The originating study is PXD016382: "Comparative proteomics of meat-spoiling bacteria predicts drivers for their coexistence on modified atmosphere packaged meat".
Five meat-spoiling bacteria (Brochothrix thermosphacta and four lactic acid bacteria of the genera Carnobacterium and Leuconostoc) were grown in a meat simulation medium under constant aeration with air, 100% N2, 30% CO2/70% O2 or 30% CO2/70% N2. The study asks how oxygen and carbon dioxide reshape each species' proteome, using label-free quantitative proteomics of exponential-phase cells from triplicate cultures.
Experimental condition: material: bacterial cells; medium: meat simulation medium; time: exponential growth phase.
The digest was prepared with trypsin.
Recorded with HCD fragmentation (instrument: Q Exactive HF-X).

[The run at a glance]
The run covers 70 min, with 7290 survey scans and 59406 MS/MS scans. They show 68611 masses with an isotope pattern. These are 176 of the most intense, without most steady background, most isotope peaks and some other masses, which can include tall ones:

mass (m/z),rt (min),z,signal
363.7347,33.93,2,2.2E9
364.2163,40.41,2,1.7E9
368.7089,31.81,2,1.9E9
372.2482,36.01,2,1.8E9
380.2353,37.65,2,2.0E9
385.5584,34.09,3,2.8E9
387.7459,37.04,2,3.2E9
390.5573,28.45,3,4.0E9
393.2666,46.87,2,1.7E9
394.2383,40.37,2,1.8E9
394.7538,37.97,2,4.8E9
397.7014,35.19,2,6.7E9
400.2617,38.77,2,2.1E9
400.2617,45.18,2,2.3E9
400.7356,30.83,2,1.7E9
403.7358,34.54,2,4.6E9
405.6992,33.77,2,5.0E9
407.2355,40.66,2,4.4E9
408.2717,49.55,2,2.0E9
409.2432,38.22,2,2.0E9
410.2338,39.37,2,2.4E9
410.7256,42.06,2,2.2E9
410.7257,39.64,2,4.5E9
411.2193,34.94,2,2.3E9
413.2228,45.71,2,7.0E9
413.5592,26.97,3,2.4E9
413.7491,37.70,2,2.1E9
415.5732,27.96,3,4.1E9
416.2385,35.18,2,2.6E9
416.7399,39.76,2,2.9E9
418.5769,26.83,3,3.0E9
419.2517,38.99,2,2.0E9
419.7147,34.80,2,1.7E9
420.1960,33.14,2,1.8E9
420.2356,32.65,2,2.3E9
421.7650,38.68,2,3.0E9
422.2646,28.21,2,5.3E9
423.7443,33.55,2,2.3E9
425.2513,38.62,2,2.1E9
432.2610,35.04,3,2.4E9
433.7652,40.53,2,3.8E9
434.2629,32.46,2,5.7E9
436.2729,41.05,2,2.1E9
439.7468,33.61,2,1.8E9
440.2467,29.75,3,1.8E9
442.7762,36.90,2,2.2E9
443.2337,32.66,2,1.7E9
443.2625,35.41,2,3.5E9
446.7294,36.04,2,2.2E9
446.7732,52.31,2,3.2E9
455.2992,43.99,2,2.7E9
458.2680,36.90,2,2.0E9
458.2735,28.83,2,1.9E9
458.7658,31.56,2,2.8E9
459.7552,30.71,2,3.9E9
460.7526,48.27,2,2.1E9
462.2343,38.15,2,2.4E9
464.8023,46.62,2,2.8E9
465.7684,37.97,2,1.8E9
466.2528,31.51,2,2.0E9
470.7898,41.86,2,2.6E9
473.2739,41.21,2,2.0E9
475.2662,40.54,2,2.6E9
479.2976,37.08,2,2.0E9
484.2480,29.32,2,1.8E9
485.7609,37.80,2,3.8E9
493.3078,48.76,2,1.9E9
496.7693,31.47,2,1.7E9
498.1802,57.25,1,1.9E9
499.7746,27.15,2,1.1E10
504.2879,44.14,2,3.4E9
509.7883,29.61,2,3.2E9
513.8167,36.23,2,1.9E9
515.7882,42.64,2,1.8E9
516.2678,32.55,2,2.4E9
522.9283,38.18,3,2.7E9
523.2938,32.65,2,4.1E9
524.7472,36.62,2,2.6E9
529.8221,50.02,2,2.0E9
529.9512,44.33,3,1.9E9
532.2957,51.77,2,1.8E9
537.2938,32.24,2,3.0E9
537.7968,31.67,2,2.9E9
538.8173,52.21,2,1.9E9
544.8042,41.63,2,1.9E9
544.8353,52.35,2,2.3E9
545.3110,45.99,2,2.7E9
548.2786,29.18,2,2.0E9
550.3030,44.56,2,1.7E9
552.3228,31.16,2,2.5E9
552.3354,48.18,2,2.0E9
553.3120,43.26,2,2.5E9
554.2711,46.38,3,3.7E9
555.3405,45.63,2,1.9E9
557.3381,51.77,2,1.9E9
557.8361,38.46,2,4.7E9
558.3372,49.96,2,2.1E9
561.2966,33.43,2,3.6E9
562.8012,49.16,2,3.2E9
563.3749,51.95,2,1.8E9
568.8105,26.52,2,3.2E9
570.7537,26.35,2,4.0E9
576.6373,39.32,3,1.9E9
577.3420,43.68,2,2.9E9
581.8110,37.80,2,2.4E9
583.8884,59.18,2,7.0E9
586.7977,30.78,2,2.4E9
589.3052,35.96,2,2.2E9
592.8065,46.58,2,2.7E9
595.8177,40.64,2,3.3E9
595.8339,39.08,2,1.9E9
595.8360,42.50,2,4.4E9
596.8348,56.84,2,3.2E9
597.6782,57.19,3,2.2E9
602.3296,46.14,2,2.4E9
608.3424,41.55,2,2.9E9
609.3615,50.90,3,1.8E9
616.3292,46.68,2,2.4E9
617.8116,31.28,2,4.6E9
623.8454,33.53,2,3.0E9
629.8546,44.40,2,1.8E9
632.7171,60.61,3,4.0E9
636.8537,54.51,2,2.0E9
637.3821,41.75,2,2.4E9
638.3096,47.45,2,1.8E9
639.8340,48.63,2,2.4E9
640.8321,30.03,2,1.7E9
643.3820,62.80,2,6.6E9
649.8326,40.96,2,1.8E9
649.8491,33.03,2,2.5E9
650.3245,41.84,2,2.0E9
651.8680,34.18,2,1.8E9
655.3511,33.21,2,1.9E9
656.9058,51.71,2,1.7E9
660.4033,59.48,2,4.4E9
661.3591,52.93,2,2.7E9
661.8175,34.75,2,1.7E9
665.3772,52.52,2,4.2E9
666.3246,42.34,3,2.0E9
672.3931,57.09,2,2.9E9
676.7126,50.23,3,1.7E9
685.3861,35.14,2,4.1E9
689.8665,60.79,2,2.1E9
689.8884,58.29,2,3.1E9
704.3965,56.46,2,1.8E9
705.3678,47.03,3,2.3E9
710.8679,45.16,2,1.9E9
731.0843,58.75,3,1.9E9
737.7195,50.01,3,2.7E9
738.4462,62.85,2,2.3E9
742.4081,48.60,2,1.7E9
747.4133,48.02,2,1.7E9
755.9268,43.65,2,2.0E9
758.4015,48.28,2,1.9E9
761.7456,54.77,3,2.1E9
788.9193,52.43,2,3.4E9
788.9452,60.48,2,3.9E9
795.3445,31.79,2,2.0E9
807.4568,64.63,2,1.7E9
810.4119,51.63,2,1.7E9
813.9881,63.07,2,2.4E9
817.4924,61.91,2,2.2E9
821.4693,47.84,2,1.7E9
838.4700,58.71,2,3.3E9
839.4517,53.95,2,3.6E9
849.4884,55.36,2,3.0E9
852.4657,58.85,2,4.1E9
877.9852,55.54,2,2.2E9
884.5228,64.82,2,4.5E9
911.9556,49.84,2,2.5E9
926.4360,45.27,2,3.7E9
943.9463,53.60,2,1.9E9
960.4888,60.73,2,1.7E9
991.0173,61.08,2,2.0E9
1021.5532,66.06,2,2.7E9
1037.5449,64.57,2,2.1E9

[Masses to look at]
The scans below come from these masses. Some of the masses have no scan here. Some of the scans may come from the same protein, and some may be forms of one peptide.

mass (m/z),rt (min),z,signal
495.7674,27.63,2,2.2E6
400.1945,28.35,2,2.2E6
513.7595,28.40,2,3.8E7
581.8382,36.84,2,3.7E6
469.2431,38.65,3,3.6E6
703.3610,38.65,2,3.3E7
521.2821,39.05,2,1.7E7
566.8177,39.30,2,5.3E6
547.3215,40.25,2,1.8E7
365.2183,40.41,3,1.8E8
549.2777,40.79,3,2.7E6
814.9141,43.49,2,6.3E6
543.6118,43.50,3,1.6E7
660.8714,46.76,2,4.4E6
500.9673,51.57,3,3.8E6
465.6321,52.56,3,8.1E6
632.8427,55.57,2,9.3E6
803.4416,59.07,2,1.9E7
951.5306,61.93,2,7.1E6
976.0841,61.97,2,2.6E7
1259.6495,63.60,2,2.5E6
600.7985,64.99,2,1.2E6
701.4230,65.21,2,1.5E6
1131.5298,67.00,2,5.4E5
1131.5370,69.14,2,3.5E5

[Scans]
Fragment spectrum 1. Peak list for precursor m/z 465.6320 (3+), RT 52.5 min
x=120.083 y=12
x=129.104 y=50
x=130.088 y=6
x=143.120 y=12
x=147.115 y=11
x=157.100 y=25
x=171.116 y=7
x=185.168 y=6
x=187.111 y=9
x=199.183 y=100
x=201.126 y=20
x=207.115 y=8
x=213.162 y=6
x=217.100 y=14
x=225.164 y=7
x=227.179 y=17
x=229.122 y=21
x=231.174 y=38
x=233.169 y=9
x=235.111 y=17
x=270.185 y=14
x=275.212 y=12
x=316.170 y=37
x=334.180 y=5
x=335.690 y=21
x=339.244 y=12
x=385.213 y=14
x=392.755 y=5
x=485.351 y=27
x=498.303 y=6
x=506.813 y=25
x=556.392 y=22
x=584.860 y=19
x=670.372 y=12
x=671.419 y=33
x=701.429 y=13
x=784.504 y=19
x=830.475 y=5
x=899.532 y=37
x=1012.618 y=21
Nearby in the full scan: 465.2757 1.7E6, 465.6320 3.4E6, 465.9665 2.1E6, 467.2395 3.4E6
Match: LIGVLDIDAPIKK
Match confidence: almost certain, 99%
Source protein: Free methionine-(R)-sulfoxide reductase (msrC, A0A1D2K8K0)
Fragment ions:
x=120.083 y=12 none
x=129.104 y=50 y1-H2O
x=130.088 y=6 y1-NH3
x=143.120 y=12 internal IG-CO
x=147.115 y=11 y1
x=157.100 y=25 internal GV
x=171.116 y=7 internal IG
x=185.168 y=6 internal VL-CO
x=187.111 y=9 none
x=199.183 y=100 a2
x=201.126 y=20 internal LD-CO
x=207.115 y=8 none
x=213.162 y=6 internal VL
x=217.100 y=14 none
x=225.164 y=7 none
x=227.179 y=17 b2
x=229.122 y=21 internal LD
x=231.174 y=38 none
x=233.169 y=9 none
x=235.111 y=17 none
x=270.185 y=14 y5-NH3++
x=275.212 y=12 y2
x=316.170 y=37 none
x=334.180 y=5 none
x=335.690 y=21 none
x=339.244 y=12 internal PIK
x=385.213 y=14 internal GVLD
x=392.755 y=5 y7++
x=485.351 y=27 y4
x=498.303 y=6 y9-NH3++
x=506.813 y=25 y9++
x=556.392 y=22 y5
x=584.860 y=19 y11++
x=670.372 y=12 none
x=671.419 y=33 y6
x=701.429 y=13 none
x=784.504 y=19 y7
x=830.475 y=5 none
x=899.532 y=37 y8
x=1012.618 y=21 y9

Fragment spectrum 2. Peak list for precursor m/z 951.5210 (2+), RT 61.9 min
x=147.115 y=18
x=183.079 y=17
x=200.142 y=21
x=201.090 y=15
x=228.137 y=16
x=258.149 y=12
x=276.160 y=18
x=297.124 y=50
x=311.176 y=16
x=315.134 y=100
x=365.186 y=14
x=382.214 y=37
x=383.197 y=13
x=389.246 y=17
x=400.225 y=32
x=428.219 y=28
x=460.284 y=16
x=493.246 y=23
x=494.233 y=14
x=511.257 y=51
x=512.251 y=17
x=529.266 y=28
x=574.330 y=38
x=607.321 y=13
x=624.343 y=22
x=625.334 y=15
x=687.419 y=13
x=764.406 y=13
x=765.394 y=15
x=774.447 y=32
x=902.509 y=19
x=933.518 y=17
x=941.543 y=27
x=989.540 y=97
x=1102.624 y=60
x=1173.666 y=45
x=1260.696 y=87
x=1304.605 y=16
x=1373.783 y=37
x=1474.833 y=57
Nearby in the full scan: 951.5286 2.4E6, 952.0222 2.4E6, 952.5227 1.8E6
Match: EANITLSAISQSINALEK
Match confidence: highly likely, 90%
Source protein: LysR family transcriptional regulator (BTBSAS_10005, A0A1D2KS96)
Fragment ions:
x=147.115 y=18 y1
x=183.079 y=17 b2-H2O
x=200.142 y=21 internal NI-CO
x=201.090 y=15 b2
x=228.137 y=16 internal NI
x=258.149 y=12 y2-H2O
x=276.160 y=18 y2
x=297.124 y=50 b3-H2O
x=311.176 y=16 none
x=315.134 y=100 b3
x=365.186 y=14 none
x=382.214 y=37 none
x=383.197 y=13 none
x=389.246 y=17 y3
x=400.225 y=32 a4
x=428.219 y=28 b4
x=460.284 y=16 y4
x=493.246 y=23 none
x=494.233 y=14 none
x=511.257 y=51 b5-H2O
x=512.251 y=17 none
x=529.266 y=28 b5
x=574.330 y=38 y5
x=607.321 y=13 none
x=624.343 y=22 b6-H2O
x=625.334 y=15 b6-NH3
x=687.419 y=13 y6
x=764.406 y=13 none
x=765.394 y=15 none
x=774.447 y=32 y7
x=902.509 y=19 y8
x=933.518 y=17 none
x=941.543 y=27 none
x=989.540 y=97 y9
x=1102.624 y=60 y10
x=1173.666 y=45 y11
x=1260.696 y=87 y12
x=1304.605 y=16 none
x=1373.783 y=37 y13
x=1474.833 y=57 y14

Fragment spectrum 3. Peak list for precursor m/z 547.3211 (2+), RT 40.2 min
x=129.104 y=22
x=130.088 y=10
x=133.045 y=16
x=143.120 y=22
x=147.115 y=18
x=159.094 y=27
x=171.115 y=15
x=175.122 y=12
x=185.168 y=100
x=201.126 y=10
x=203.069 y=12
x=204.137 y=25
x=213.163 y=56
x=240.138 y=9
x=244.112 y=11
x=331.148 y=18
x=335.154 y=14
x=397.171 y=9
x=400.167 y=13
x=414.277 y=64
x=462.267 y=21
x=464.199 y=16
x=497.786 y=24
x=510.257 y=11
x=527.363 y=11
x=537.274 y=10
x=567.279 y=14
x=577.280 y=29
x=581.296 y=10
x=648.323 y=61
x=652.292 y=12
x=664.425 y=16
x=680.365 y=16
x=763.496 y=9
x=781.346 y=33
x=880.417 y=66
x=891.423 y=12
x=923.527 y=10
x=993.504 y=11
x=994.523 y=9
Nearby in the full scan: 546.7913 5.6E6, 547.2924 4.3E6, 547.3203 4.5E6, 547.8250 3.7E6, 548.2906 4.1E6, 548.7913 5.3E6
Match: VAC[+57.0215]VHIPLGK
Match confidence: almost certain, 99%
Source protein: Free methionine-(R)-sulfoxide reductase (msrC, A0A1D2K8K0)
Fragment ions:
x=129.104 y=22 y1-H2O
x=130.088 y=10 y1-NH3
x=133.045 y=16 imm(C(cam))
x=143.120 y=22 a2
x=147.115 y=18 y1
x=159.094 y=27 none
x=171.115 y=15 b2
x=175.122 y=12 none
x=185.168 y=100 none
x=201.126 y=10 none
x=203.069 y=12 none
x=204.137 y=25 y2
x=213.163 y=56 none
x=240.138 y=9 none
x=244.112 y=11 none
x=331.148 y=18 b3
x=335.154 y=14 none
x=397.171 y=9 internal C[+57.0215]VH
x=400.167 y=13 none
x=414.277 y=64 y4
x=462.267 y=21 y8++
x=464.199 y=16 none
x=497.786 y=24 y9++
x=510.257 y=11 internal C[+57.0215]VHI
x=527.363 y=11 y5
x=537.274 y=10 none
x=567.279 y=14 b5
x=577.280 y=29 none
x=581.296 y=10 none
x=648.323 y=61 none
x=652.292 y=12 none
x=664.425 y=16 y6
x=680.365 y=16 b6
x=763.496 y=9 y7
x=781.346 y=33 none
x=880.417 y=66 none
x=891.423 y=12 none
x=923.527 y=10 y8
x=993.504 y=11 none
x=994.523 y=9 none
Apparently also in the isolation window: VLVEDNFEK, 2+, precursor 546.79. Ions: 213.163 [b2]; 537.274 [y4]; 781.346 [y6]; 880.417 [y7]; 993.504 [y8]

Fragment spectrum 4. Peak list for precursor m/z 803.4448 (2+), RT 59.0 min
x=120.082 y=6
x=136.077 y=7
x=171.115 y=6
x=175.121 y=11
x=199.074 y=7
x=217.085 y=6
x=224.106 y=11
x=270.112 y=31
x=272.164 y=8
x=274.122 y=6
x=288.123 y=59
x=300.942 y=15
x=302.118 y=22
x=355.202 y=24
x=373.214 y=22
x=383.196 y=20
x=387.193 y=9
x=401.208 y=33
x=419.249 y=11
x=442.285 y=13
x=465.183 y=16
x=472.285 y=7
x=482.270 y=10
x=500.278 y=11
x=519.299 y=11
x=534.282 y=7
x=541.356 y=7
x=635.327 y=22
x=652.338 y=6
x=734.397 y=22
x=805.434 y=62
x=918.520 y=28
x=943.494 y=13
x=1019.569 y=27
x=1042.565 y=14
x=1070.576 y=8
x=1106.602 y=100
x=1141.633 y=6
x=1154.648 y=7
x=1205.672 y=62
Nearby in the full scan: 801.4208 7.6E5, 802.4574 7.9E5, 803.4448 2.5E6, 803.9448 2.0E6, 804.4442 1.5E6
Match: ESAIVSTIAVTDLMR
Match confidence: almost certain, 99%
Source protein: Amino acid ABC transporter permease (artQ, A0A1D2KYQ7)
Fragment ions:
x=120.082 y=6 none
x=136.077 y=7 none
x=171.115 y=6 internal AV
x=175.121 y=11 y1
x=199.074 y=7 b2-H2O
x=217.085 y=6 b2
x=224.106 y=11 none
x=270.112 y=31 b3-H2O
x=272.164 y=8 internal SAI
x=274.122 y=6 none
x=288.123 y=59 b3
x=300.942 y=15 none
x=302.118 y=22 none
x=355.202 y=24 none
x=373.214 y=22 a4
x=383.196 y=20 b4-H2O
x=387.193 y=9 internal AVTD
x=401.208 y=33 b4
x=419.249 y=11 y3
x=442.285 y=13 none
x=465.183 y=16 none
x=472.285 y=7 a5
x=482.270 y=10 b5-H2O
x=500.278 y=11 b5
x=519.299 y=11 none
x=534.282 y=7 y4
x=541.356 y=7 none
x=635.327 y=22 y5
x=652.338 y=6 none
x=734.397 y=22 y6
x=805.434 y=62 y7
x=918.520 y=28 y8
x=943.494 y=13 none
x=1019.569 y=27 y9
x=1042.565 y=14 none
x=1070.576 y=8 none
x=1106.602 y=100 y10
x=1141.633 y=6 none
x=1154.648 y=7 none
x=1205.672 y=62 y11

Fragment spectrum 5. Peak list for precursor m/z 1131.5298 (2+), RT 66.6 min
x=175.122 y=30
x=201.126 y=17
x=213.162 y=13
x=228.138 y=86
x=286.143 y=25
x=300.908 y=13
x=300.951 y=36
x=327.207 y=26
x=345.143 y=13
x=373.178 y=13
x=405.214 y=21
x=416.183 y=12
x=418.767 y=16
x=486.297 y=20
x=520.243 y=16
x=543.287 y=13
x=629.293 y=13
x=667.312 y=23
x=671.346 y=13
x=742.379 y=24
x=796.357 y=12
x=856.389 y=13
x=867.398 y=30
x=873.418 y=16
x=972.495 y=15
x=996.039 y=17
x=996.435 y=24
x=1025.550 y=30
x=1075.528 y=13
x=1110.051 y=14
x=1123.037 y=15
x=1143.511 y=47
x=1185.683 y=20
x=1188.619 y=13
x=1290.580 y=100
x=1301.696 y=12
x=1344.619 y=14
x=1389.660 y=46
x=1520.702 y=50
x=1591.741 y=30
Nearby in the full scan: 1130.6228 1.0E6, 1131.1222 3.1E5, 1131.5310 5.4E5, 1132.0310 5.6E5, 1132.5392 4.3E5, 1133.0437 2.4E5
Match: INVTDQAMVFFEAEFDTER
Match confidence: highly likely, 90%
Source protein: FeS cluster biogenesis domain-containing protein (BTBSAS_10157, A0A1D2K8N2)
Fragment ions:
x=175.122 y=30 y1
x=201.126 y=17 internal VT
x=213.162 y=13 none
x=228.138 y=86 b2
x=286.143 y=25 none
x=300.908 y=13 none
x=300.951 y=36 none
x=327.207 y=26 b3
x=345.143 y=13 internal TDQ
x=373.178 y=13 none
x=405.214 y=21 y3
x=416.183 y=12 internal TDQA
x=418.767 y=16 none
x=486.297 y=20 none
x=520.243 y=16 y4
x=543.287 y=13 b5
x=629.293 y=13 none
x=667.312 y=23 y5
x=671.346 y=13 b6
x=742.379 y=24 b7
x=796.357 y=12 y6
x=856.389 y=13 b8-NH3
x=867.398 y=30 y7
x=873.418 y=16 b8
x=972.495 y=15 b9
x=996.039 y=17 none
x=996.435 y=24 y8
x=1025.550 y=30 none
x=1075.528 y=13 none
x=1110.051 y=14 none
x=1123.037 y=15 parent-NH3++
x=1143.511 y=47 y9
x=1185.683 y=20 none
x=1188.619 y=13 none
x=1290.580 y=100 y10
x=1301.696 y=12 none
x=1344.619 y=14 none
x=1389.660 y=46 y11
x=1520.702 y=50 y12
x=1591.741 y=30 y13

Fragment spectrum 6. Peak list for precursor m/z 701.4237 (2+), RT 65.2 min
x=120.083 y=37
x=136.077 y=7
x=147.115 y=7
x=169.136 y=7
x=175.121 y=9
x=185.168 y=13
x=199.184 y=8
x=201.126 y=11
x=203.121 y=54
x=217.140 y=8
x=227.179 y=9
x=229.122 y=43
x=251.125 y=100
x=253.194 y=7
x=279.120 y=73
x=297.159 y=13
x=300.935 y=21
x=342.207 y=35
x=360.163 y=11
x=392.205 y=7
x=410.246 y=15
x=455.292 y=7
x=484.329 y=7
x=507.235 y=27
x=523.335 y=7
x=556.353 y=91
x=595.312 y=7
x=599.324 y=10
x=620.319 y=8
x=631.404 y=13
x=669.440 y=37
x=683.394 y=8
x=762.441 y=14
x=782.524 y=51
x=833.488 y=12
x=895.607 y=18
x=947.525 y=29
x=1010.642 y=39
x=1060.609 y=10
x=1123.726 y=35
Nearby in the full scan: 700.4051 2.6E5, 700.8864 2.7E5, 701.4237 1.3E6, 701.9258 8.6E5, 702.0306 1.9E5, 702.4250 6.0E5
Match: FMLDIILPQAIK
Match confidence: almost certain, 99%
Source protein: Amino acid ABC transporter permease (artQ, A0A1D2KYQ7)
Fragment ions:
x=120.083 y=37 imm(F)
x=136.077 y=7 none
x=147.115 y=7 y1
x=169.136 y=7 none
x=175.121 y=9 none
x=185.168 y=13 none
x=199.184 y=8 internal II-CO
x=201.126 y=11 none
x=203.121 y=54 none
x=217.140 y=8 none
x=227.179 y=9 internal II
x=229.122 y=43 none
x=251.125 y=100 a2
x=253.194 y=7 none
x=279.120 y=73 b2
x=297.159 y=13 internal PQA
x=300.935 y=21 none
x=342.207 y=35 none
x=360.163 y=11 internal MLD
x=392.205 y=7 b3
x=410.246 y=15 internal LPQA
x=455.292 y=7 none
x=484.329 y=7 none
x=507.235 y=27 b4
x=523.335 y=7 none
x=556.353 y=91 y5
x=595.312 y=7 none
x=599.324 y=10 none
x=620.319 y=8 b5
x=631.404 y=13 none
x=669.440 y=37 y6
x=683.394 y=8 none
x=762.441 y=14 none
x=782.524 y=51 y7
x=833.488 y=12 none
x=895.607 y=18 y8
x=947.525 y=29 none
x=1010.642 y=39 y9
x=1060.609 y=10 none
x=1123.726 y=35 y10
Apparently also in the isolation window: VELLNAMFPLVR, 2+, precursor 701.41. Ions: 175.121 [y1]; 229.122 [b2]; 342.207 [b3]; 455.292 [b4]; 484.329 [y4]; 631.404 [y5]; 762.441 [y6]; 833.488 [y7]; 947.525 [y8]; 1060.609 [y9]

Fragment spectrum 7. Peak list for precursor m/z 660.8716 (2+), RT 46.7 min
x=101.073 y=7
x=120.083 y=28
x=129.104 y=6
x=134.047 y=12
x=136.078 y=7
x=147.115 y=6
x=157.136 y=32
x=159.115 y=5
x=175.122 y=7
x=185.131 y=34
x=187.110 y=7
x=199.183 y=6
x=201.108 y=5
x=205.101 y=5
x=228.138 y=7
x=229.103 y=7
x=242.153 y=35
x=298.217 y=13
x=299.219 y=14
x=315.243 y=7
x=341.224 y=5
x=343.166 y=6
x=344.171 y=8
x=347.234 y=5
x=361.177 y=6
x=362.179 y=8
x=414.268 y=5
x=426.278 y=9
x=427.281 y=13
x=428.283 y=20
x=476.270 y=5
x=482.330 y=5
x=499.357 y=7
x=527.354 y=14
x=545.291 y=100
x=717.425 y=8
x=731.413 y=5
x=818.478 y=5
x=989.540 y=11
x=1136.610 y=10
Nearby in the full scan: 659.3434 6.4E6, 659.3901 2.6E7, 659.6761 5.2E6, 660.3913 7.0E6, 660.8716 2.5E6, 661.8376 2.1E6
Match: AIFGNTGEAITVK
Match confidence: highly likely, 90%
Source protein: Acetyltransferase (maa, A0A2X0QLY9)
Fragment ions:
x=101.073 y=7 none
x=120.083 y=28 imm(F)
x=129.104 y=6 y1-H2O
x=134.047 y=12 none
x=136.078 y=7 none
x=147.115 y=6 y1
x=157.136 y=32 a2
x=159.115 y=5 none
x=175.122 y=7 none
x=185.131 y=34 b2
x=187.110 y=7 none
x=199.183 y=6 none
x=201.108 y=5 none
x=205.101 y=5 none
x=228.138 y=7 none
x=229.103 y=7 none
x=242.153 y=35 none
x=298.217 y=13 none
x=299.219 y=14 none
x=315.243 y=7 none
x=341.224 y=5 none
x=343.166 y=6 none
x=344.171 y=8 none
x=347.234 y=5 y3
x=361.177 y=6 none
x=362.179 y=8 none
x=414.268 y=5 none
x=426.278 y=9 none
x=427.281 y=13 none
x=428.283 y=20 none
x=476.270 y=5 none
x=482.330 y=5 none
x=499.357 y=7 none
x=527.354 y=14 none
x=545.291 y=100 none
x=717.425 y=8 y7
x=731.413 y=5 none
x=818.478 y=5 y8
x=989.540 y=11 y10
x=1136.610 y=10 y11

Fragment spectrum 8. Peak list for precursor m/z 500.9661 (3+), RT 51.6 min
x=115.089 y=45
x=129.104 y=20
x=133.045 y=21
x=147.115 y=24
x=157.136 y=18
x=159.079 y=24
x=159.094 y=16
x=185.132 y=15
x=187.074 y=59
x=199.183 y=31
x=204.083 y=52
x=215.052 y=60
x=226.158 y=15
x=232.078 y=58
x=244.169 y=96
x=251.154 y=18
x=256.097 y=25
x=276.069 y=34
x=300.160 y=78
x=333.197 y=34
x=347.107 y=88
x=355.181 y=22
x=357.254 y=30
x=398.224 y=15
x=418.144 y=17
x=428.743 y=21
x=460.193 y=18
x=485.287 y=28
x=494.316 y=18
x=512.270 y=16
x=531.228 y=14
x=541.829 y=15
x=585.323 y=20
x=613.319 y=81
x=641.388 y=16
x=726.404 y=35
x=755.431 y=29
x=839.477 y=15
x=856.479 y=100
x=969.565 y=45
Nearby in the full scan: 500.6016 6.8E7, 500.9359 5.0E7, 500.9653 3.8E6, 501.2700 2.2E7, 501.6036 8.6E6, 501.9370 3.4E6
Match: unknown

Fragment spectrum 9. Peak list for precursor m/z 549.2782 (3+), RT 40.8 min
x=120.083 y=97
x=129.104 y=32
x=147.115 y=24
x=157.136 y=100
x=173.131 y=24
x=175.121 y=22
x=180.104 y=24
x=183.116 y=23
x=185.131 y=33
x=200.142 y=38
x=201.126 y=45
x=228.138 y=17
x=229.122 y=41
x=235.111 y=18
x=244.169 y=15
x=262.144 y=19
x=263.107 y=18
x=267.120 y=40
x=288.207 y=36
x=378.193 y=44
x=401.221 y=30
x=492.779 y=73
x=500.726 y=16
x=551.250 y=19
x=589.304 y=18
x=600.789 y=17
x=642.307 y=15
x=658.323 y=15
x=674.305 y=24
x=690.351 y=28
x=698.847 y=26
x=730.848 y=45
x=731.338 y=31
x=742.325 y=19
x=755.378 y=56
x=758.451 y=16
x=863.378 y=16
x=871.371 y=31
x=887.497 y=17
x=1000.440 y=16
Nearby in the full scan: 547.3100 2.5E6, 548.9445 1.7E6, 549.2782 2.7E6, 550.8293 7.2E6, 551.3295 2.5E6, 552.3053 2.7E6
Match: AILM[+15.9949]VTHDDEDLTR isolated at M+1
Match confidence: almost certain, 99%
Source protein: Zn(II) transporter (ATP-binding protein) (znuC, A0A2X0PVK5)
Fragment ions:
x=120.083 y=97 none
x=129.104 y=32 none
x=147.115 y=24 none
x=157.136 y=100 a2
x=173.131 y=24 none
x=175.121 y=22 y1
x=180.104 y=24 none
x=183.116 y=23 none
x=185.131 y=33 b2
x=200.142 y=38 none
x=201.126 y=45 none
x=228.138 y=17 none
x=229.122 y=41 none
x=235.111 y=18 none
x=244.169 y=15 none
x=262.144 y=19 none
x=263.107 y=18 none
x=267.120 y=40 none
x=288.207 y=36 none
x=378.193 y=44 none
x=401.221 y=30 none
x=492.779 y=73 none
x=500.726 y=16 y8++
x=551.250 y=19 y9++
x=589.304 y=18 none
x=600.789 y=17 y10++
x=642.307 y=15 y11-CH4SO++
x=658.323 y=15 none
x=674.305 y=24 y11++
x=690.351 y=28 none
x=698.847 y=26 y12-CH4SO++
x=730.848 y=45 y12++
x=731.338 y=31 y6-NH3
x=742.325 y=19 none
x=755.378 y=56 none
x=758.451 y=16 none
x=863.378 y=16 y7
x=871.371 y=31 none
x=887.497 y=17 none
x=1000.440 y=16 y8

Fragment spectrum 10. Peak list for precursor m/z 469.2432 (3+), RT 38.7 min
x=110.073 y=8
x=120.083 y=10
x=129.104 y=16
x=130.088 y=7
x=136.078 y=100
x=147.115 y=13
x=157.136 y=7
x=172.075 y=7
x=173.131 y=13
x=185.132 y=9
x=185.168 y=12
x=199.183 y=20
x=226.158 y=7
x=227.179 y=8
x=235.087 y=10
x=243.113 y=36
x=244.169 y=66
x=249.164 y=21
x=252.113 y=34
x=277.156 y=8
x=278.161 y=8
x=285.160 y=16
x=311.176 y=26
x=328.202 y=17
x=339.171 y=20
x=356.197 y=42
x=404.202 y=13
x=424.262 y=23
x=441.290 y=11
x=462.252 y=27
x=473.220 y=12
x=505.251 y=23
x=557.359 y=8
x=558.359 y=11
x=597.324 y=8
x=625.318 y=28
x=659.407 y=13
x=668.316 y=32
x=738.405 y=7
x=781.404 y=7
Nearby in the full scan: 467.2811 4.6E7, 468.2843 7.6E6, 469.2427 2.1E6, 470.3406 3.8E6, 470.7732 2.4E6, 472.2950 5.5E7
Match: NHPLYLYTC[+57.0215]PK
Match confidence: almost certain, 99%
Source protein: DUF2197 domain-containing protein (CNY62_02300, A0A291KDZ4)
Fragment ions:
x=110.073 y=8 imm(H)
x=120.083 y=10 none
x=129.104 y=16 y1-H2O
x=130.088 y=7 y1-NH3
x=136.078 y=100 imm(Y)
x=147.115 y=13 y1
x=157.136 y=7 none
x=172.075 y=7 none
x=173.131 y=13 none
x=185.132 y=9 none
x=185.168 y=12 none
x=199.183 y=20 none
x=226.158 y=7 y2-H2O
x=227.179 y=8 none
x=235.087 y=10 b2-NH3
x=243.113 y=36 none
x=244.169 y=66 y2
x=249.164 y=21 internal LY-CO
x=252.113 y=34 b2
x=277.156 y=8 internal LY
x=278.161 y=8 none
x=285.160 y=16 none
x=311.176 y=26 none
x=328.202 y=17 none
x=339.171 y=20 none
x=356.197 y=42 none
x=404.202 y=13 y3
x=424.262 y=23 none
x=441.290 y=11 none
x=462.252 y=27 b4
x=473.220 y=12 none
x=505.251 y=23 y4
x=557.359 y=8 none
x=558.359 y=11 none
x=597.324 y=8 a5
x=625.318 y=28 b5
x=659.407 y=13 none
x=668.316 y=32 y5
x=738.405 y=7 b6
x=781.404 y=7 y6

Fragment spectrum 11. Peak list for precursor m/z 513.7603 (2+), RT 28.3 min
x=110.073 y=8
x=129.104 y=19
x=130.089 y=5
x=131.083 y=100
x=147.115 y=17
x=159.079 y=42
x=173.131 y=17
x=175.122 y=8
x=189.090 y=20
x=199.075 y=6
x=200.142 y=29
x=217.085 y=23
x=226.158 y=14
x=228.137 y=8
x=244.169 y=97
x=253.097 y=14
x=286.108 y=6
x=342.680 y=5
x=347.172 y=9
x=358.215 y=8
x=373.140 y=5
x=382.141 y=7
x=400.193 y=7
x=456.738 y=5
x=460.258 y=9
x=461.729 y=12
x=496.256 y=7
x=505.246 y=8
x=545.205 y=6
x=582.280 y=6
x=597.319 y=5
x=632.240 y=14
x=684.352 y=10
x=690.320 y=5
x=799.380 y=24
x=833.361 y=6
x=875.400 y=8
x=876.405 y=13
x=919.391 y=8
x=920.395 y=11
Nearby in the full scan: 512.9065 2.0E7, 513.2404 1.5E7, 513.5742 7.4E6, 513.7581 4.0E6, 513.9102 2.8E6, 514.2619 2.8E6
Match: NLDSHLGDR
Match confidence: almost certain, 99%
Source protein: ABC transporter permease (BTBSAS_60025, A0A1D2KTF5)
Fragment ions:
x=110.073 y=8 imm(H)
x=129.104 y=19 none
x=130.089 y=5 none
x=131.083 y=100 none
x=147.115 y=17 none
x=159.079 y=42 none
x=173.131 y=17 none
x=175.122 y=8 y1
x=189.090 y=20 none
x=199.075 y=6 none
x=200.142 y=29 a2
x=217.085 y=23 none
x=226.158 y=14 none
x=228.137 y=8 b2
x=244.169 y=97 none
x=253.097 y=14 none
x=286.108 y=6 none
x=342.680 y=5 y6++
x=347.172 y=9 y3
x=358.215 y=8 none
x=373.140 y=5 none
x=382.141 y=7 none
x=400.193 y=7 y7++
x=456.738 y=5 y8++
x=460.258 y=9 y4
x=461.729 y=12 none
x=496.256 y=7 none
x=505.246 y=8 parent-NH3++
x=545.205 y=6 none
x=582.280 y=6 none
x=597.319 y=5 y5
x=632.240 y=14 none
x=684.352 y=10 y6
x=690.320 y=5 none
x=799.380 y=24 y7
x=833.361 y=6 none
x=875.400 y=8 none
x=876.405 y=13 none
x=919.391 y=8 none
x=920.395 y=11 none

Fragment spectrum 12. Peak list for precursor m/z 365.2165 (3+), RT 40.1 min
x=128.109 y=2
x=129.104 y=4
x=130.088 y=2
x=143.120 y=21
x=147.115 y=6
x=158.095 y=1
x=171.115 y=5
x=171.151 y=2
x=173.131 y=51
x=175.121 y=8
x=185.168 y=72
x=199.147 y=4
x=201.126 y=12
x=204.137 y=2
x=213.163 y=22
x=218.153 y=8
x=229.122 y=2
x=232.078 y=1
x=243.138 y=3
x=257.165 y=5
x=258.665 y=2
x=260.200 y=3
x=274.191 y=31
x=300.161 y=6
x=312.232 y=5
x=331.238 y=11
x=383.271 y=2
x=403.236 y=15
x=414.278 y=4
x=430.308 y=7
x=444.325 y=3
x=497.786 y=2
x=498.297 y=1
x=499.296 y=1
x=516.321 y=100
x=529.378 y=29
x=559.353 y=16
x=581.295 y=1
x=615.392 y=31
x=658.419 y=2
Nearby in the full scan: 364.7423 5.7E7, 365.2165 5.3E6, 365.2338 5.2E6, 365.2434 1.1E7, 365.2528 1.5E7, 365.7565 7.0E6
Same neutral mass as scan 3, in a different charge state and at about the same time. The peaks in common include scan 3's b2, y1, y2, y4 and y9++.
Match: VAC[+57.0215]VHIPLGK
Match confidence: highly likely, 90%
Source protein: Free methionine-(R)-sulfoxide reductase (msrC, A0A1D2K8K0)
Fragment ions:
x=128.109 y=2 none
x=129.104 y=4 y1-H2O
x=130.088 y=2 y1-NH3
x=143.120 y=21 a2
x=147.115 y=6 y1
x=158.095 y=1 none
x=171.115 y=5 b2
x=171.151 y=2 none
x=173.131 y=51 none
x=175.121 y=8 none
x=185.168 y=72 none
x=199.147 y=4 none
x=201.126 y=12 none
x=204.137 y=2 y2
x=213.163 y=22 none
x=218.153 y=8 none
x=229.122 y=2 none
x=232.078 y=1 none
x=243.138 y=3 none
x=257.165 y=5 none
x=258.665 y=2 none
x=260.200 y=3 none
x=274.191 y=31 none
x=300.161 y=6 none
x=312.232 y=5 none
x=331.238 y=11 none
x=383.271 y=2 none
x=403.236 y=15 none
x=414.278 y=4 y4
x=430.308 y=7 none
x=444.325 y=3 none
x=497.786 y=2 y9++
x=498.297 y=1 none
x=499.296 y=1 none
x=516.321 y=100 none
x=529.378 y=29 none
x=559.353 y=16 none
x=581.295 y=1 none
x=615.392 y=31 none
x=658.419 y=2 none

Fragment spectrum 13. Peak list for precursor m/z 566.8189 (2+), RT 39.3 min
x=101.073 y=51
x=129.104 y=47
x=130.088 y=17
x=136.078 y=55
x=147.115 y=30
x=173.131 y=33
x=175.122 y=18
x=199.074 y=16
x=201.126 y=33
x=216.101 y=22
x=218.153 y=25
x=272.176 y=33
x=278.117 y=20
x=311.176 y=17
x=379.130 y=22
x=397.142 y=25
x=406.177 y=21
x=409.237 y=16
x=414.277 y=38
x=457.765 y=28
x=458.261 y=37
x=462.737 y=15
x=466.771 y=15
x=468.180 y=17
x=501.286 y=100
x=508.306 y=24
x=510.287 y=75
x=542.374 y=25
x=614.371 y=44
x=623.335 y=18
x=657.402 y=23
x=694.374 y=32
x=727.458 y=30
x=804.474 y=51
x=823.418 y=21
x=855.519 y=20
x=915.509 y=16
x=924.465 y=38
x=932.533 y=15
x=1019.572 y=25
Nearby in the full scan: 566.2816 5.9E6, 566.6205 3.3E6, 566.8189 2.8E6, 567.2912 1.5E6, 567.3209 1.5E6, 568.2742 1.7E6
Match: YNQLLPTQR
Match confidence: almost certain, 99%
Source protein: Acetyltransferase (maa, A0A2X0QLY9)
Fragment ions:
x=101.073 y=51 imm(Q)
x=129.104 y=47 none
x=130.088 y=17 none
x=136.078 y=55 imm(Y)
x=147.115 y=30 none
x=173.131 y=33 none
x=175.122 y=18 y1
x=199.074 y=16 none
x=201.126 y=33 none
x=216.101 y=22 none
x=218.153 y=25 none
x=272.176 y=33 none
x=278.117 y=20 b2
x=311.176 y=17 none
x=379.130 y=22 none
x=397.142 y=25 none
x=406.177 y=21 b3
x=409.237 y=16 none
x=414.277 y=38 none
x=457.765 y=28 none
x=458.261 y=37 none
x=462.737 y=15 none
x=466.771 y=15 none
x=468.180 y=17 none
x=501.286 y=100 y4
x=508.306 y=24 none
x=510.287 y=75 none
x=542.374 y=25 none
x=614.371 y=44 y5
x=623.335 y=18 none
x=657.402 y=23 none
x=694.374 y=32 none
x=727.458 y=30 y6
x=804.474 y=51 none
x=823.418 y=21 none
x=855.519 y=20 y7
x=915.509 y=16 none
x=924.465 y=38 none
x=932.533 y=15 none
x=1019.572 y=25 none
Apparently also in the isolation window: EDTSALGVTEADVHPR, 3+, precursor 566.28. Ions: 272.176 [y2]; 409.237 [y3]; 508.306 [y4]; 623.335 [y5]; 694.374 [y6]; 823.418 [y7]; 924.465 [y8]

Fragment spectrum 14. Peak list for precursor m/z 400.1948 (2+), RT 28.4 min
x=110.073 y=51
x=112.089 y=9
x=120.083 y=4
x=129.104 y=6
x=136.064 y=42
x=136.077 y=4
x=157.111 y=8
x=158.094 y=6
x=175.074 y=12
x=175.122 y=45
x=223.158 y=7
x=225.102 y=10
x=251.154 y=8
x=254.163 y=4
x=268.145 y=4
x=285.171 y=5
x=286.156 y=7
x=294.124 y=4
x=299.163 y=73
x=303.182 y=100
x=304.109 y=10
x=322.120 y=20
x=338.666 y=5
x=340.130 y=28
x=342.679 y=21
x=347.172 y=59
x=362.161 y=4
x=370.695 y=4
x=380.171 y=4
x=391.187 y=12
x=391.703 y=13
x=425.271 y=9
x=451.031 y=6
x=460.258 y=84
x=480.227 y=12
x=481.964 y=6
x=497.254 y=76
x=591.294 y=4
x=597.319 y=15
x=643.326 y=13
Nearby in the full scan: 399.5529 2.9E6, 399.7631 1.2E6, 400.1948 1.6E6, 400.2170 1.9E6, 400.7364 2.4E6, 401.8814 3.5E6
Relative to scan 11, this peptide measures about 227.13 Da lighter. Recurring here: scan 11's y1, y3, y4, y5 and y6++.
Match: DSHLGDR
Match confidence: almost certain, 99%
Source protein: ABC transporter permease (BTBSAS_60025, A0A1D2KTF5)
Fragment ions:
x=110.073 y=51 imm(H)
x=112.089 y=9 imm(R-NH3)
x=120.083 y=4 none
x=129.104 y=6 none
x=136.064 y=42 none
x=136.077 y=4 none
x=157.111 y=8 y1-H2O
x=158.094 y=6 y1-NH3
x=175.074 y=12 a2
x=175.122 y=45 y1
x=223.158 y=7 internal HL-CO
x=225.102 y=10 internal SH
x=251.154 y=8 internal HL
x=254.163 y=4 none
x=268.145 y=4 none
x=285.171 y=5 none
x=286.156 y=7 none
x=294.124 y=4 none
x=299.163 y=73 y5++
x=303.182 y=100 none
x=304.109 y=10 none
x=322.120 y=20 b3-H2O
x=338.666 y=5 none
x=340.130 y=28 b3
x=342.679 y=21 y6++
x=347.172 y=59 y3
x=362.161 y=4 none
x=370.695 y=4 none
x=380.171 y=4 none
x=391.187 y=12 parent-H2O++
x=391.703 y=13 none
x=425.271 y=9 none
x=451.031 y=6 none
x=460.258 y=84 y4
x=480.227 y=12 none
x=481.964 y=6 none
x=497.254 y=76 none
x=591.294 y=4 none
x=597.319 y=15 y5
x=643.326 y=13 none

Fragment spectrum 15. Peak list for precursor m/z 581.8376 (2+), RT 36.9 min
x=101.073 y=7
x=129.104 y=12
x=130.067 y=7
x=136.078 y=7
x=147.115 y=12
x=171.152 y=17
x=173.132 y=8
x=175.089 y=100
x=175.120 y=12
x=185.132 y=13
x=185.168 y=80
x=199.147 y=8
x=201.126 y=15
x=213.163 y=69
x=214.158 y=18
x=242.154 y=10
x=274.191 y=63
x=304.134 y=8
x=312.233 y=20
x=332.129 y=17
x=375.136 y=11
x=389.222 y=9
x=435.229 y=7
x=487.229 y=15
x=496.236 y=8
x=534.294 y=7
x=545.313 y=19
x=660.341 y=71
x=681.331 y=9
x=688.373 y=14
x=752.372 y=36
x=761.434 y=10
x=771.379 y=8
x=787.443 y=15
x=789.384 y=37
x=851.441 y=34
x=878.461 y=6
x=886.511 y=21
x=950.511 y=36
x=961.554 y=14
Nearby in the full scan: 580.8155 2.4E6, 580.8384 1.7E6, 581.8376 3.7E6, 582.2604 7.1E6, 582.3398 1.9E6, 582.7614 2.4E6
Match: VIVVAM[+15.9949]VNSSK
Match confidence: almost certain, 99%
Source protein: Phosphopantetheine adenylyltransferase (coaD, A0A291C119)
Fragment ions:
x=101.073 y=7 none
x=129.104 y=12 y1-H2O
x=130.067 y=7 none
x=136.078 y=7 none
x=147.115 y=12 y1
x=171.152 y=17 none
x=173.132 y=8 none
x=175.089 y=100 none
x=175.120 y=12 none
x=185.132 y=13 none
x=185.168 y=80 a2
x=199.147 y=8 none
x=201.126 y=15 none
x=213.163 y=69 b2
x=214.158 y=18 none
x=242.154 y=10 none
x=274.191 y=63 none
x=304.134 y=8 none
x=312.233 y=20 b3
x=332.129 y=17 none
x=375.136 y=11 none
x=389.222 y=9 none
x=435.229 y=7 y4
x=487.229 y=15 none
x=496.236 y=8 none
x=534.294 y=7 y5
x=545.313 y=19 none
x=660.341 y=71 none
x=681.331 y=9 y6
x=688.373 y=14 y7-CH4SO
x=752.372 y=36 y7
x=761.434 y=10 none
x=771.379 y=8 none
x=787.443 y=15 y8-CH4SO
x=789.384 y=37 none
x=851.441 y=34 y8
x=878.461 y=6 none
x=886.511 y=21 y9-CH4SO
x=950.511 y=36 y9
x=961.554 y=14 none

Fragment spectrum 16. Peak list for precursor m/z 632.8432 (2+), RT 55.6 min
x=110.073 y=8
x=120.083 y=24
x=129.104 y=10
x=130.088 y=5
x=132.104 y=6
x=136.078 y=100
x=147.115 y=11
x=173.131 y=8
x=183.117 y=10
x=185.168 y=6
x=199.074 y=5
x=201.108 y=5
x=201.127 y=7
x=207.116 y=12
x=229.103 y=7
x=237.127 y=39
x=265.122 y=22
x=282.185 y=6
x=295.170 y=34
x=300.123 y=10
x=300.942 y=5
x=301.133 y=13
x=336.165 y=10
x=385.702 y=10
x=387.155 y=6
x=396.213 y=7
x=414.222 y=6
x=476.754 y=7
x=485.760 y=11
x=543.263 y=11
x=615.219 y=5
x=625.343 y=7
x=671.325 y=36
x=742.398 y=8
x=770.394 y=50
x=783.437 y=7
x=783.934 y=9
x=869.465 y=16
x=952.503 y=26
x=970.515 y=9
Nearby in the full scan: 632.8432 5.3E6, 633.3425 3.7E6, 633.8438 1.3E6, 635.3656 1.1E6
Match: HYLEQVVTYL
Match confidence: almost certain, 99%
Source protein: Free methionine-(R)-sulfoxide reductase (msrC, A0A1D2K8K0)
Fragment ions:
x=110.073 y=8 imm(H)
x=120.083 y=24 none
x=129.104 y=10 none
x=130.088 y=5 none
x=132.104 y=6 y1
x=136.078 y=100 imm(Y)
x=147.115 y=11 none
x=173.131 y=8 internal VT-CO
x=183.117 y=10 internal VT-H2O
x=185.168 y=6 none
x=199.074 y=5 none
x=201.108 y=5 none
x=201.127 y=7 internal VT
x=207.116 y=12 none
x=229.103 y=7 none
x=237.127 y=39 internal TY-CO
x=265.122 y=22 internal TY
x=282.185 y=6 none
x=295.170 y=34 y2
x=300.123 y=10 none
x=300.942 y=5 none
x=301.133 y=13 b2
x=336.165 y=10 b5++
x=385.702 y=10 b6++
x=387.155 y=6 none
x=396.213 y=7 none
x=414.222 y=6 b3
x=476.754 y=7 b8-H2O++
x=485.760 y=11 b8++
x=543.263 y=11 b4
x=615.219 y=5 none
x=625.343 y=7 none
x=671.325 y=36 b5
x=742.398 y=8 a6
x=770.394 y=50 b6
x=783.437 y=7 none
x=783.934 y=9 none
x=869.465 y=16 b7
x=952.503 y=26 b8-H2O
x=970.515 y=9 b8

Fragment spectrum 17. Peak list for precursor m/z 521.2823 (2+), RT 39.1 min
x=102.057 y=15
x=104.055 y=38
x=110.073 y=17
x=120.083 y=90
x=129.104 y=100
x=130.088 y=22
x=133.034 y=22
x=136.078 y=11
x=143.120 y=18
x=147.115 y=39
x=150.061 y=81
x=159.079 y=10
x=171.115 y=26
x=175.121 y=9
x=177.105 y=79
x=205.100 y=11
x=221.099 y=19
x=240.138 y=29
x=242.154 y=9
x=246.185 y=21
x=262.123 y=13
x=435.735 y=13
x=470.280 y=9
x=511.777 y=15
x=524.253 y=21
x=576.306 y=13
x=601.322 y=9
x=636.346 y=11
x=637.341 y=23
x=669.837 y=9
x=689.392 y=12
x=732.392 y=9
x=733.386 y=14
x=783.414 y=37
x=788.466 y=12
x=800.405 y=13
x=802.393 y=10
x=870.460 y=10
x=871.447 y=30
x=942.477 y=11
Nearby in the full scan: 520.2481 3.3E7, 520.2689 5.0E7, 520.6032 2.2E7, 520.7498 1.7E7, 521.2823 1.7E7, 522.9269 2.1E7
Match: VAAYLGYER
Match confidence: almost certain, 99%
Source protein: Chromate transporter (chrB, A0A1D2LU85)
Fragment ions:
x=102.057 y=15 imm(E)
x=104.055 y=38 none
x=110.073 y=17 none
x=120.083 y=90 none
x=129.104 y=100 none
x=130.088 y=22 none
x=133.034 y=22 none
x=136.078 y=11 imm(Y)
x=143.120 y=18 a2
x=147.115 y=39 none
x=150.061 y=81 none
x=159.079 y=10 none
x=171.115 y=26 b2
x=175.121 y=9 y1
x=177.105 y=79 none
x=205.100 y=11 none
x=221.099 y=19 none
x=240.138 y=29 none
x=242.154 y=9 b3
x=246.185 y=21 none
x=262.123 y=13 none
x=435.735 y=13 none
x=470.280 y=9 none
x=511.777 y=15 none
x=524.253 y=21 y4
x=576.306 y=13 none
x=601.322 y=9 none
x=636.346 y=11 none
x=637.341 y=23 y5
x=669.837 y=9 none
x=689.392 y=12 none
x=732.392 y=9 none
x=733.386 y=14 none
x=783.414 y=37 none
x=788.466 y=12 none
x=800.405 y=13 y6
x=802.393 y=10 none
x=870.460 y=10 none
x=871.447 y=30 y7
x=942.477 y=11 y8

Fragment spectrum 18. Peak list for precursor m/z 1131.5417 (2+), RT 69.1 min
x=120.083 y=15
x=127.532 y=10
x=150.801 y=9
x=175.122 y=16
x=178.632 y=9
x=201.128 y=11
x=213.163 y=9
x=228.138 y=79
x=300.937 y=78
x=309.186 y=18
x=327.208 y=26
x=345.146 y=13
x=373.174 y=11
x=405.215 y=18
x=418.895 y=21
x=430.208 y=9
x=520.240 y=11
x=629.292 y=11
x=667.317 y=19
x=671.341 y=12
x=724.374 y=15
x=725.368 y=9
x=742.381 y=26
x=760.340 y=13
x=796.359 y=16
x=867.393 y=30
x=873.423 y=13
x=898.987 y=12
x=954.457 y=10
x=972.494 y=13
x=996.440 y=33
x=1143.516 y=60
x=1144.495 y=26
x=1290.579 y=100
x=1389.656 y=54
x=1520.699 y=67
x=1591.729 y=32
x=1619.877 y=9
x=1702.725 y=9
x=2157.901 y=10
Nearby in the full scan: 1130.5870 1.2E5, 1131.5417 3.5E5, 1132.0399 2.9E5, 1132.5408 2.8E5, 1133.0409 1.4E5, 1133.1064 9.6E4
Same precursor as scan 5, but 3 min later. Shared peaks include scan 5's y6, y7, y8, y9, y10, y11, y12 and y13.
Match: INVTDQAMVFFEAEFDTER
Match confidence: almost certain, 99%
Source protein: FeS cluster biogenesis domain-containing protein (BTBSAS_10157, A0A1D2K8N2)
Fragment ions:
x=120.083 y=15 imm(F)
x=127.532 y=10 none
x=150.801 y=9 none
x=175.122 y=16 y1
x=178.632 y=9 none
x=201.128 y=11 internal VT
x=213.163 y=9 none
x=228.138 y=79 b2
x=300.937 y=78 none
x=309.186 y=18 none
x=327.208 y=26 b3
x=345.146 y=13 internal TDQ
x=373.174 y=11 none
x=405.215 y=18 y3
x=418.895 y=21 none
x=430.208 y=9 none
x=520.240 y=11 y4
x=629.292 y=11 none
x=667.317 y=19 y5
x=671.341 y=12 b6
x=724.374 y=15 b7-H2O
x=725.368 y=9 b7-NH3
x=742.381 y=26 b7
x=760.340 y=13 none
x=796.359 y=16 y6
x=867.393 y=30 y7
x=873.423 y=13 b8
x=898.987 y=12 none
x=954.457 y=10 none
x=972.494 y=13 b9
x=996.440 y=33 y8
x=1143.516 y=60 y9
x=1144.495 y=26 none
x=1290.579 y=100 y10
x=1389.656 y=54 y11
x=1520.699 y=67 y12
x=1591.729 y=32 y13
x=1619.877 y=9 none
x=1702.725 y=9 none
x=2157.901 y=10 none

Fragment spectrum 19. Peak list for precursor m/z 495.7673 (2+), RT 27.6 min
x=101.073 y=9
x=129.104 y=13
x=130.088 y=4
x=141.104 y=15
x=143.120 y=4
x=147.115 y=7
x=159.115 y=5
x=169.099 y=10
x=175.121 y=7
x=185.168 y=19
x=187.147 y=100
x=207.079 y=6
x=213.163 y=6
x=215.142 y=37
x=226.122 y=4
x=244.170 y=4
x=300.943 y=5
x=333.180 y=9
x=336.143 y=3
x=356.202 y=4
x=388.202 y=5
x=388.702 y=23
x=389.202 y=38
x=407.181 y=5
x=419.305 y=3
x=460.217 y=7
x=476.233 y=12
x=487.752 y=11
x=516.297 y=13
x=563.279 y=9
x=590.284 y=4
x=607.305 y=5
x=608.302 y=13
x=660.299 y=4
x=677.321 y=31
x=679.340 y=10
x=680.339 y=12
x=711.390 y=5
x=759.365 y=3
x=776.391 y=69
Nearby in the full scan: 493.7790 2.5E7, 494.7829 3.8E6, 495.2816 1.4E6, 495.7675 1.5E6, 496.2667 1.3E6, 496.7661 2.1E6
Match: TLVNTEGEK
Match confidence: almost certain, 98%
Source protein: Zn(II) transporter (ATP-binding protein) (znuC, A0A2X0PVK5)
Fragment ions:
x=101.073 y=9 none
x=129.104 y=13 y1-H2O
x=130.088 y=4 y1-NH3
x=141.104 y=15 none
x=143.120 y=4 none
x=147.115 y=7 y1
x=159.115 y=5 none
x=169.099 y=10 none
x=175.121 y=7 none
x=185.168 y=19 internal LV-CO
x=187.147 y=100 a2
x=207.079 y=6 none
x=213.163 y=6 internal LV
x=215.142 y=37 b2
x=226.122 y=4 none
x=244.170 y=4 none
x=300.943 y=5 none
x=333.180 y=9 y3
x=336.143 y=3 none
x=356.202 y=4 none
x=388.202 y=5 none
x=388.702 y=23 y7++
x=389.202 y=38 none
x=407.181 y=5 none
x=419.305 y=3 none
x=460.217 y=7 none
x=476.233 y=12 none
x=487.752 y=11 none
x=516.297 y=13 none
x=563.279 y=9 y5
x=590.284 y=4 none
x=607.305 y=5 none
x=608.302 y=13 none
x=660.299 y=4 y6-NH3
x=677.321 y=31 y6
x=679.340 y=10 none
x=680.339 y=12 none
x=711.390 y=5 none
x=759.365 y=3 y7-NH3
x=776.391 y=69 y7

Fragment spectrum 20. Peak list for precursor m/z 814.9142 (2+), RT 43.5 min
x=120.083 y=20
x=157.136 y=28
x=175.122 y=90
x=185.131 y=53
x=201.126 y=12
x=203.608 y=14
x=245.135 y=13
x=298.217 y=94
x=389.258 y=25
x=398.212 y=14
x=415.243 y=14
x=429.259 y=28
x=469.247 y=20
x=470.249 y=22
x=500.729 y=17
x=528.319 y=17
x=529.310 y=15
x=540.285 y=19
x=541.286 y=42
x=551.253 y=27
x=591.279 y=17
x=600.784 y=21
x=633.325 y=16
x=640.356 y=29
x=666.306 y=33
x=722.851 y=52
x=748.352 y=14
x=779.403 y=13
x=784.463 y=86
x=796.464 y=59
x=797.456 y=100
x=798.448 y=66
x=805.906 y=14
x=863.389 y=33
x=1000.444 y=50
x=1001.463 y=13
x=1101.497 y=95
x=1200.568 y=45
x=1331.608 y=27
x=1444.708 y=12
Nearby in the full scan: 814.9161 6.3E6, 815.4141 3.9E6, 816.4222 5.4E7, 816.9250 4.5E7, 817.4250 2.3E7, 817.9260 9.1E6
Match: AILMVTHDDEDLTR
Match confidence: almost certain, 99%
Source protein: Zn(II) transporter (ATP-binding protein) (znuC, A0A2X0PVK5)
Fragment ions:
x=120.083 y=20 none
x=157.136 y=28 a2
x=175.122 y=90 y1
x=185.131 y=53 b2
x=201.126 y=12 internal VT
x=203.608 y=14 none
x=245.135 y=13 internal LM
x=298.217 y=94 b3
x=389.258 y=25 y3
x=398.212 y=14 none
x=415.243 y=14 none
x=429.259 y=28 b4
x=469.247 y=20 none
x=470.249 y=22 none
x=500.729 y=17 y8++
x=528.319 y=17 none
x=529.310 y=15 none
x=540.285 y=19 none
x=541.286 y=42 none
x=551.253 y=27 y9++
x=591.279 y=17 none
x=600.784 y=21 y10++
x=633.325 y=16 y5
x=640.356 y=29 none
x=666.306 y=33 y11++
x=722.851 y=52 y12++
x=748.352 y=14 y6
x=779.403 y=13 none
x=784.463 y=86 none
x=796.464 y=59 none
x=797.456 y=100 none
x=798.448 y=66 none
x=805.906 y=14 parent-H2O++
x=863.389 y=33 y7
x=1000.444 y=50 y8
x=1001.463 y=13 none
x=1101.497 y=95 y9
x=1200.568 y=45 y10
x=1331.608 y=27 y11
x=1444.708 y=12 none

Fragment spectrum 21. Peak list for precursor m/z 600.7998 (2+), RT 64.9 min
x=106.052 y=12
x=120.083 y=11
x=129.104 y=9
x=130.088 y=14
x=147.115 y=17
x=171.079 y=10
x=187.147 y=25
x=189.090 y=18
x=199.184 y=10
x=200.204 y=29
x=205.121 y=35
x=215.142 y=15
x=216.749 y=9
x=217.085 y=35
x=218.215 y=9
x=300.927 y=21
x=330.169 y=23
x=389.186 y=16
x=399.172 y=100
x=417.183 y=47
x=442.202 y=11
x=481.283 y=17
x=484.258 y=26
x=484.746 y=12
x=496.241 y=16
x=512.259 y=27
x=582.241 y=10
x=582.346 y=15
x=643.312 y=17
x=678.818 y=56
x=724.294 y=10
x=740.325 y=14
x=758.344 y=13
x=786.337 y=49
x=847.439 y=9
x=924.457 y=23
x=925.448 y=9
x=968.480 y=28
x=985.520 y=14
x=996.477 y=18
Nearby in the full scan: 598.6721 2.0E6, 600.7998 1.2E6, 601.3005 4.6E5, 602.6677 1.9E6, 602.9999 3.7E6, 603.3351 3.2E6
Match: TDLLDFGPIVS with an aluminium ion in place of three protons (+23.958 Da) (unlocalised)
Match confidence: highly likely, 90%
Source protein: FeS cluster biogenesis domain-containing protein (BTBSAS_10157, A0A1D2K8N2)
Fragment ions:
x=106.052 y=12 y1
x=120.083 y=11 imm(F)
x=129.104 y=9 none
x=130.088 y=14 none
x=147.115 y=17 none
x=171.079 y=10 none
x=187.147 y=25 none
x=189.090 y=18 a2
x=199.184 y=10 none
x=200.204 y=29 none
x=205.121 y=35 y2
x=215.142 y=15 none
x=216.749 y=9 none
x=217.085 y=35 b2
x=218.215 y=9 none
x=300.927 y=21 none
x=330.169 y=23 b3
x=389.186 y=16 none
x=399.172 y=100 none
x=417.183 y=47 none
x=442.202 y=11 none
x=481.283 y=17 none
x=484.258 y=26 none
x=484.746 y=12 none
x=496.241 y=16 none
x=512.259 y=27 none
x=582.241 y=10 b5
x=582.346 y=15 none
x=643.312 y=17 none
x=678.818 y=56 none
x=724.294 y=10 none
x=740.325 y=14 y7-H2O
x=758.344 y=13 y7
x=786.337 y=49 b7
x=847.439 y=9 none
x=924.457 y=23 none
x=925.448 y=9 none
x=968.480 y=28 a9
x=985.520 y=14 none
x=996.477 y=18 b9

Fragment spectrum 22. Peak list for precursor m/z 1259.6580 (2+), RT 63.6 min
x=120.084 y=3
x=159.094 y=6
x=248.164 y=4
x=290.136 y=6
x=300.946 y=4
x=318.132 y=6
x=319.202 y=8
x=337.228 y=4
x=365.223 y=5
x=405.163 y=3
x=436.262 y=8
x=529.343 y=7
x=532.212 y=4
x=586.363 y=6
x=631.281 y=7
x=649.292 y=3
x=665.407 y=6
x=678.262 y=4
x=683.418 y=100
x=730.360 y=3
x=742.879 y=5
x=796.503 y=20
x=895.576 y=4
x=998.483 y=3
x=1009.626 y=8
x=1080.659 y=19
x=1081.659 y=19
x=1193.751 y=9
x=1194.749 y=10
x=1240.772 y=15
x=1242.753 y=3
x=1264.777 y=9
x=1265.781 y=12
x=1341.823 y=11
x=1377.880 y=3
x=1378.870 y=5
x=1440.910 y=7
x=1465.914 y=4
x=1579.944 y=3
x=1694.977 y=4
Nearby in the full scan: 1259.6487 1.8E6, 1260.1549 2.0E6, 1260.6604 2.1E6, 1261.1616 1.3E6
Match: WMSSADFDNSLAIANVLPGPIATK
Match confidence: almost certain, 99%
Source protein: Chromate transporter (chrB, A0A1D2LU85)
Fragment ions:
x=120.084 y=3 imm(F)
x=159.094 y=6 imm(W)
x=248.164 y=4 y2
x=290.136 y=6 a2
x=300.946 y=4 none
x=318.132 y=6 b2
x=319.202 y=8 y3
x=337.228 y=4 none
x=365.223 y=5 internal LPGP
x=405.163 y=3 b3
x=436.262 y=8 internal PGPIA
x=529.343 y=7 y5
x=532.212 y=4 none
x=586.363 y=6 y6
x=631.281 y=7 none
x=649.292 y=3 none
x=665.407 y=6 y7-H2O
x=678.262 y=4 b6
x=683.418 y=100 y7
x=730.360 y=3 none
x=742.879 y=5 none
x=796.503 y=20 y8
x=895.576 y=4 y9
x=998.483 y=3 none
x=1009.626 y=8 y10
x=1080.659 y=19 y11
x=1081.659 y=19 y11 13C
x=1193.751 y=9 y12
x=1194.749 y=10 y12 13C
x=1240.772 y=15 none
x=1242.753 y=3 none
x=1264.777 y=9 y13
x=1265.781 y=12 y13 13C
x=1341.823 y=11 none
x=1377.880 y=3 none
x=1378.870 y=5 none
x=1440.910 y=7 none
x=1465.914 y=4 none
x=1579.944 y=3 none
x=1694.977 y=4 none

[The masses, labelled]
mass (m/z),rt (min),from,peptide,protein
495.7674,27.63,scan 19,TLVNTEGEK,znuC
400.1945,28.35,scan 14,DSHLGDR,ABC transporter permease (A0A1D2KTF5)
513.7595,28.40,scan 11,NLDSHLGDR,ABC transporter permease (A0A1D2KTF5)
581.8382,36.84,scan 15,VIVVAM[+15.9949]VNSSK,coaD
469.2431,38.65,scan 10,NHPLYLYTC[+57.0215]PK,DUF2197 domain-containing protein (A0A291KDZ4)
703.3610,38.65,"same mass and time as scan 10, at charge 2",NHPLYLYTC[+57.0215]PK,DUF2197 domain-containing protein (A0A291KDZ4)
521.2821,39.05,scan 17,VAAYLGYER,chrB
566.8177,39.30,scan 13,YNQLLPTQR,maa
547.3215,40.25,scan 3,VAC[+57.0215]VHIPLGK,msrC
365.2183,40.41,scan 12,VAC[+57.0215]VHIPLGK,msrC
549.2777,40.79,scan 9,AILM[+15.9949]VTHDDEDLTR isolated at M+1,znuC
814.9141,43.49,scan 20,AILMVTHDDEDLTR,znuC
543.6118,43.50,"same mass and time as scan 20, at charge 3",AILMVTHDDEDLTR,znuC
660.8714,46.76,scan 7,AIFGNTGEAITVK,maa
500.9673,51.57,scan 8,no label,-
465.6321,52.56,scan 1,LIGVLDIDAPIKK,msrC
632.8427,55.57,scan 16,HYLEQVVTYL,msrC
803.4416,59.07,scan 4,ESAIVSTIAVTDLMR,artQ
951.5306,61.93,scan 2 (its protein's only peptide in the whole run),EANITLSAISQSINALEK,LysR family transcriptional regulator (A0A1D2KS96) (rests on one peptide)
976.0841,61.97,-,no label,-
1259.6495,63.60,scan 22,WMSSADFDNSLAIANVLPGPIATK,chrB
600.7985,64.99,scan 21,TDLLDFGPIVS + an aluminium ion in place of three protons (+23.958 Da) (site open),FeS cluster biogenesis domain-containing protein (A0A1D2K8N2)
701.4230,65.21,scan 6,FMLDIILPQAIK,artQ
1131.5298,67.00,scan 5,INVTDQAMVFFEAEFDTER,FeS cluster biogenesis domain-containing protein (A0A1D2K8N2)
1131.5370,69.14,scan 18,INVTDQAMVFFEAEFDTER,FeS cluster biogenesis domain-containing protein (A0A1D2K8N2)

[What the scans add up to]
- Scans 1, 3, 12 and 16: 3 peptides of Free methionine-(R)-sulfoxide reductase (msrC, A0A1D2K8K0). These scans cover residues 64-73, 118-130 and 138-147 of its 147 residues.
- Scans 4 and 6: 2 peptides of Amino acid ABC transporter permease (artQ, A0A1D2KYQ7). These scans cover residues 136-147 and 163-177 of its 222 residues.
- Scans 5, 18 and 21: 2 peptides of FeS cluster biogenesis domain-containing protein (BTBSAS_10157, A0A1D2K8N2). These scans cover residues 3-21 and 87-97 of its 97 residues.
- Scans 7 and 13: 2 peptides of Acetyltransferase (maa, A0A2X0QLY9). These scans cover residues 35-43 and 52-64 of its 203 residues.
- Scans 9, 19 and 20: 2 peptides of Zn(II) transporter (ATP-binding protein) (znuC, A0A2X0PVK5). These scans cover residues 64-72 and 191-204 of its 236 residues.
- Scans 11 and 14: 2 peptides of ABC transporter permease (BTBSAS_60025, A0A1D2KTF5). These scans cover residues 11-19 of its 84 residues.
- Scans 17 and 22: 2 peptides of Chromate transporter (chrB, A0A1D2LU85). These scans cover residues 43-75 of its 186 residues.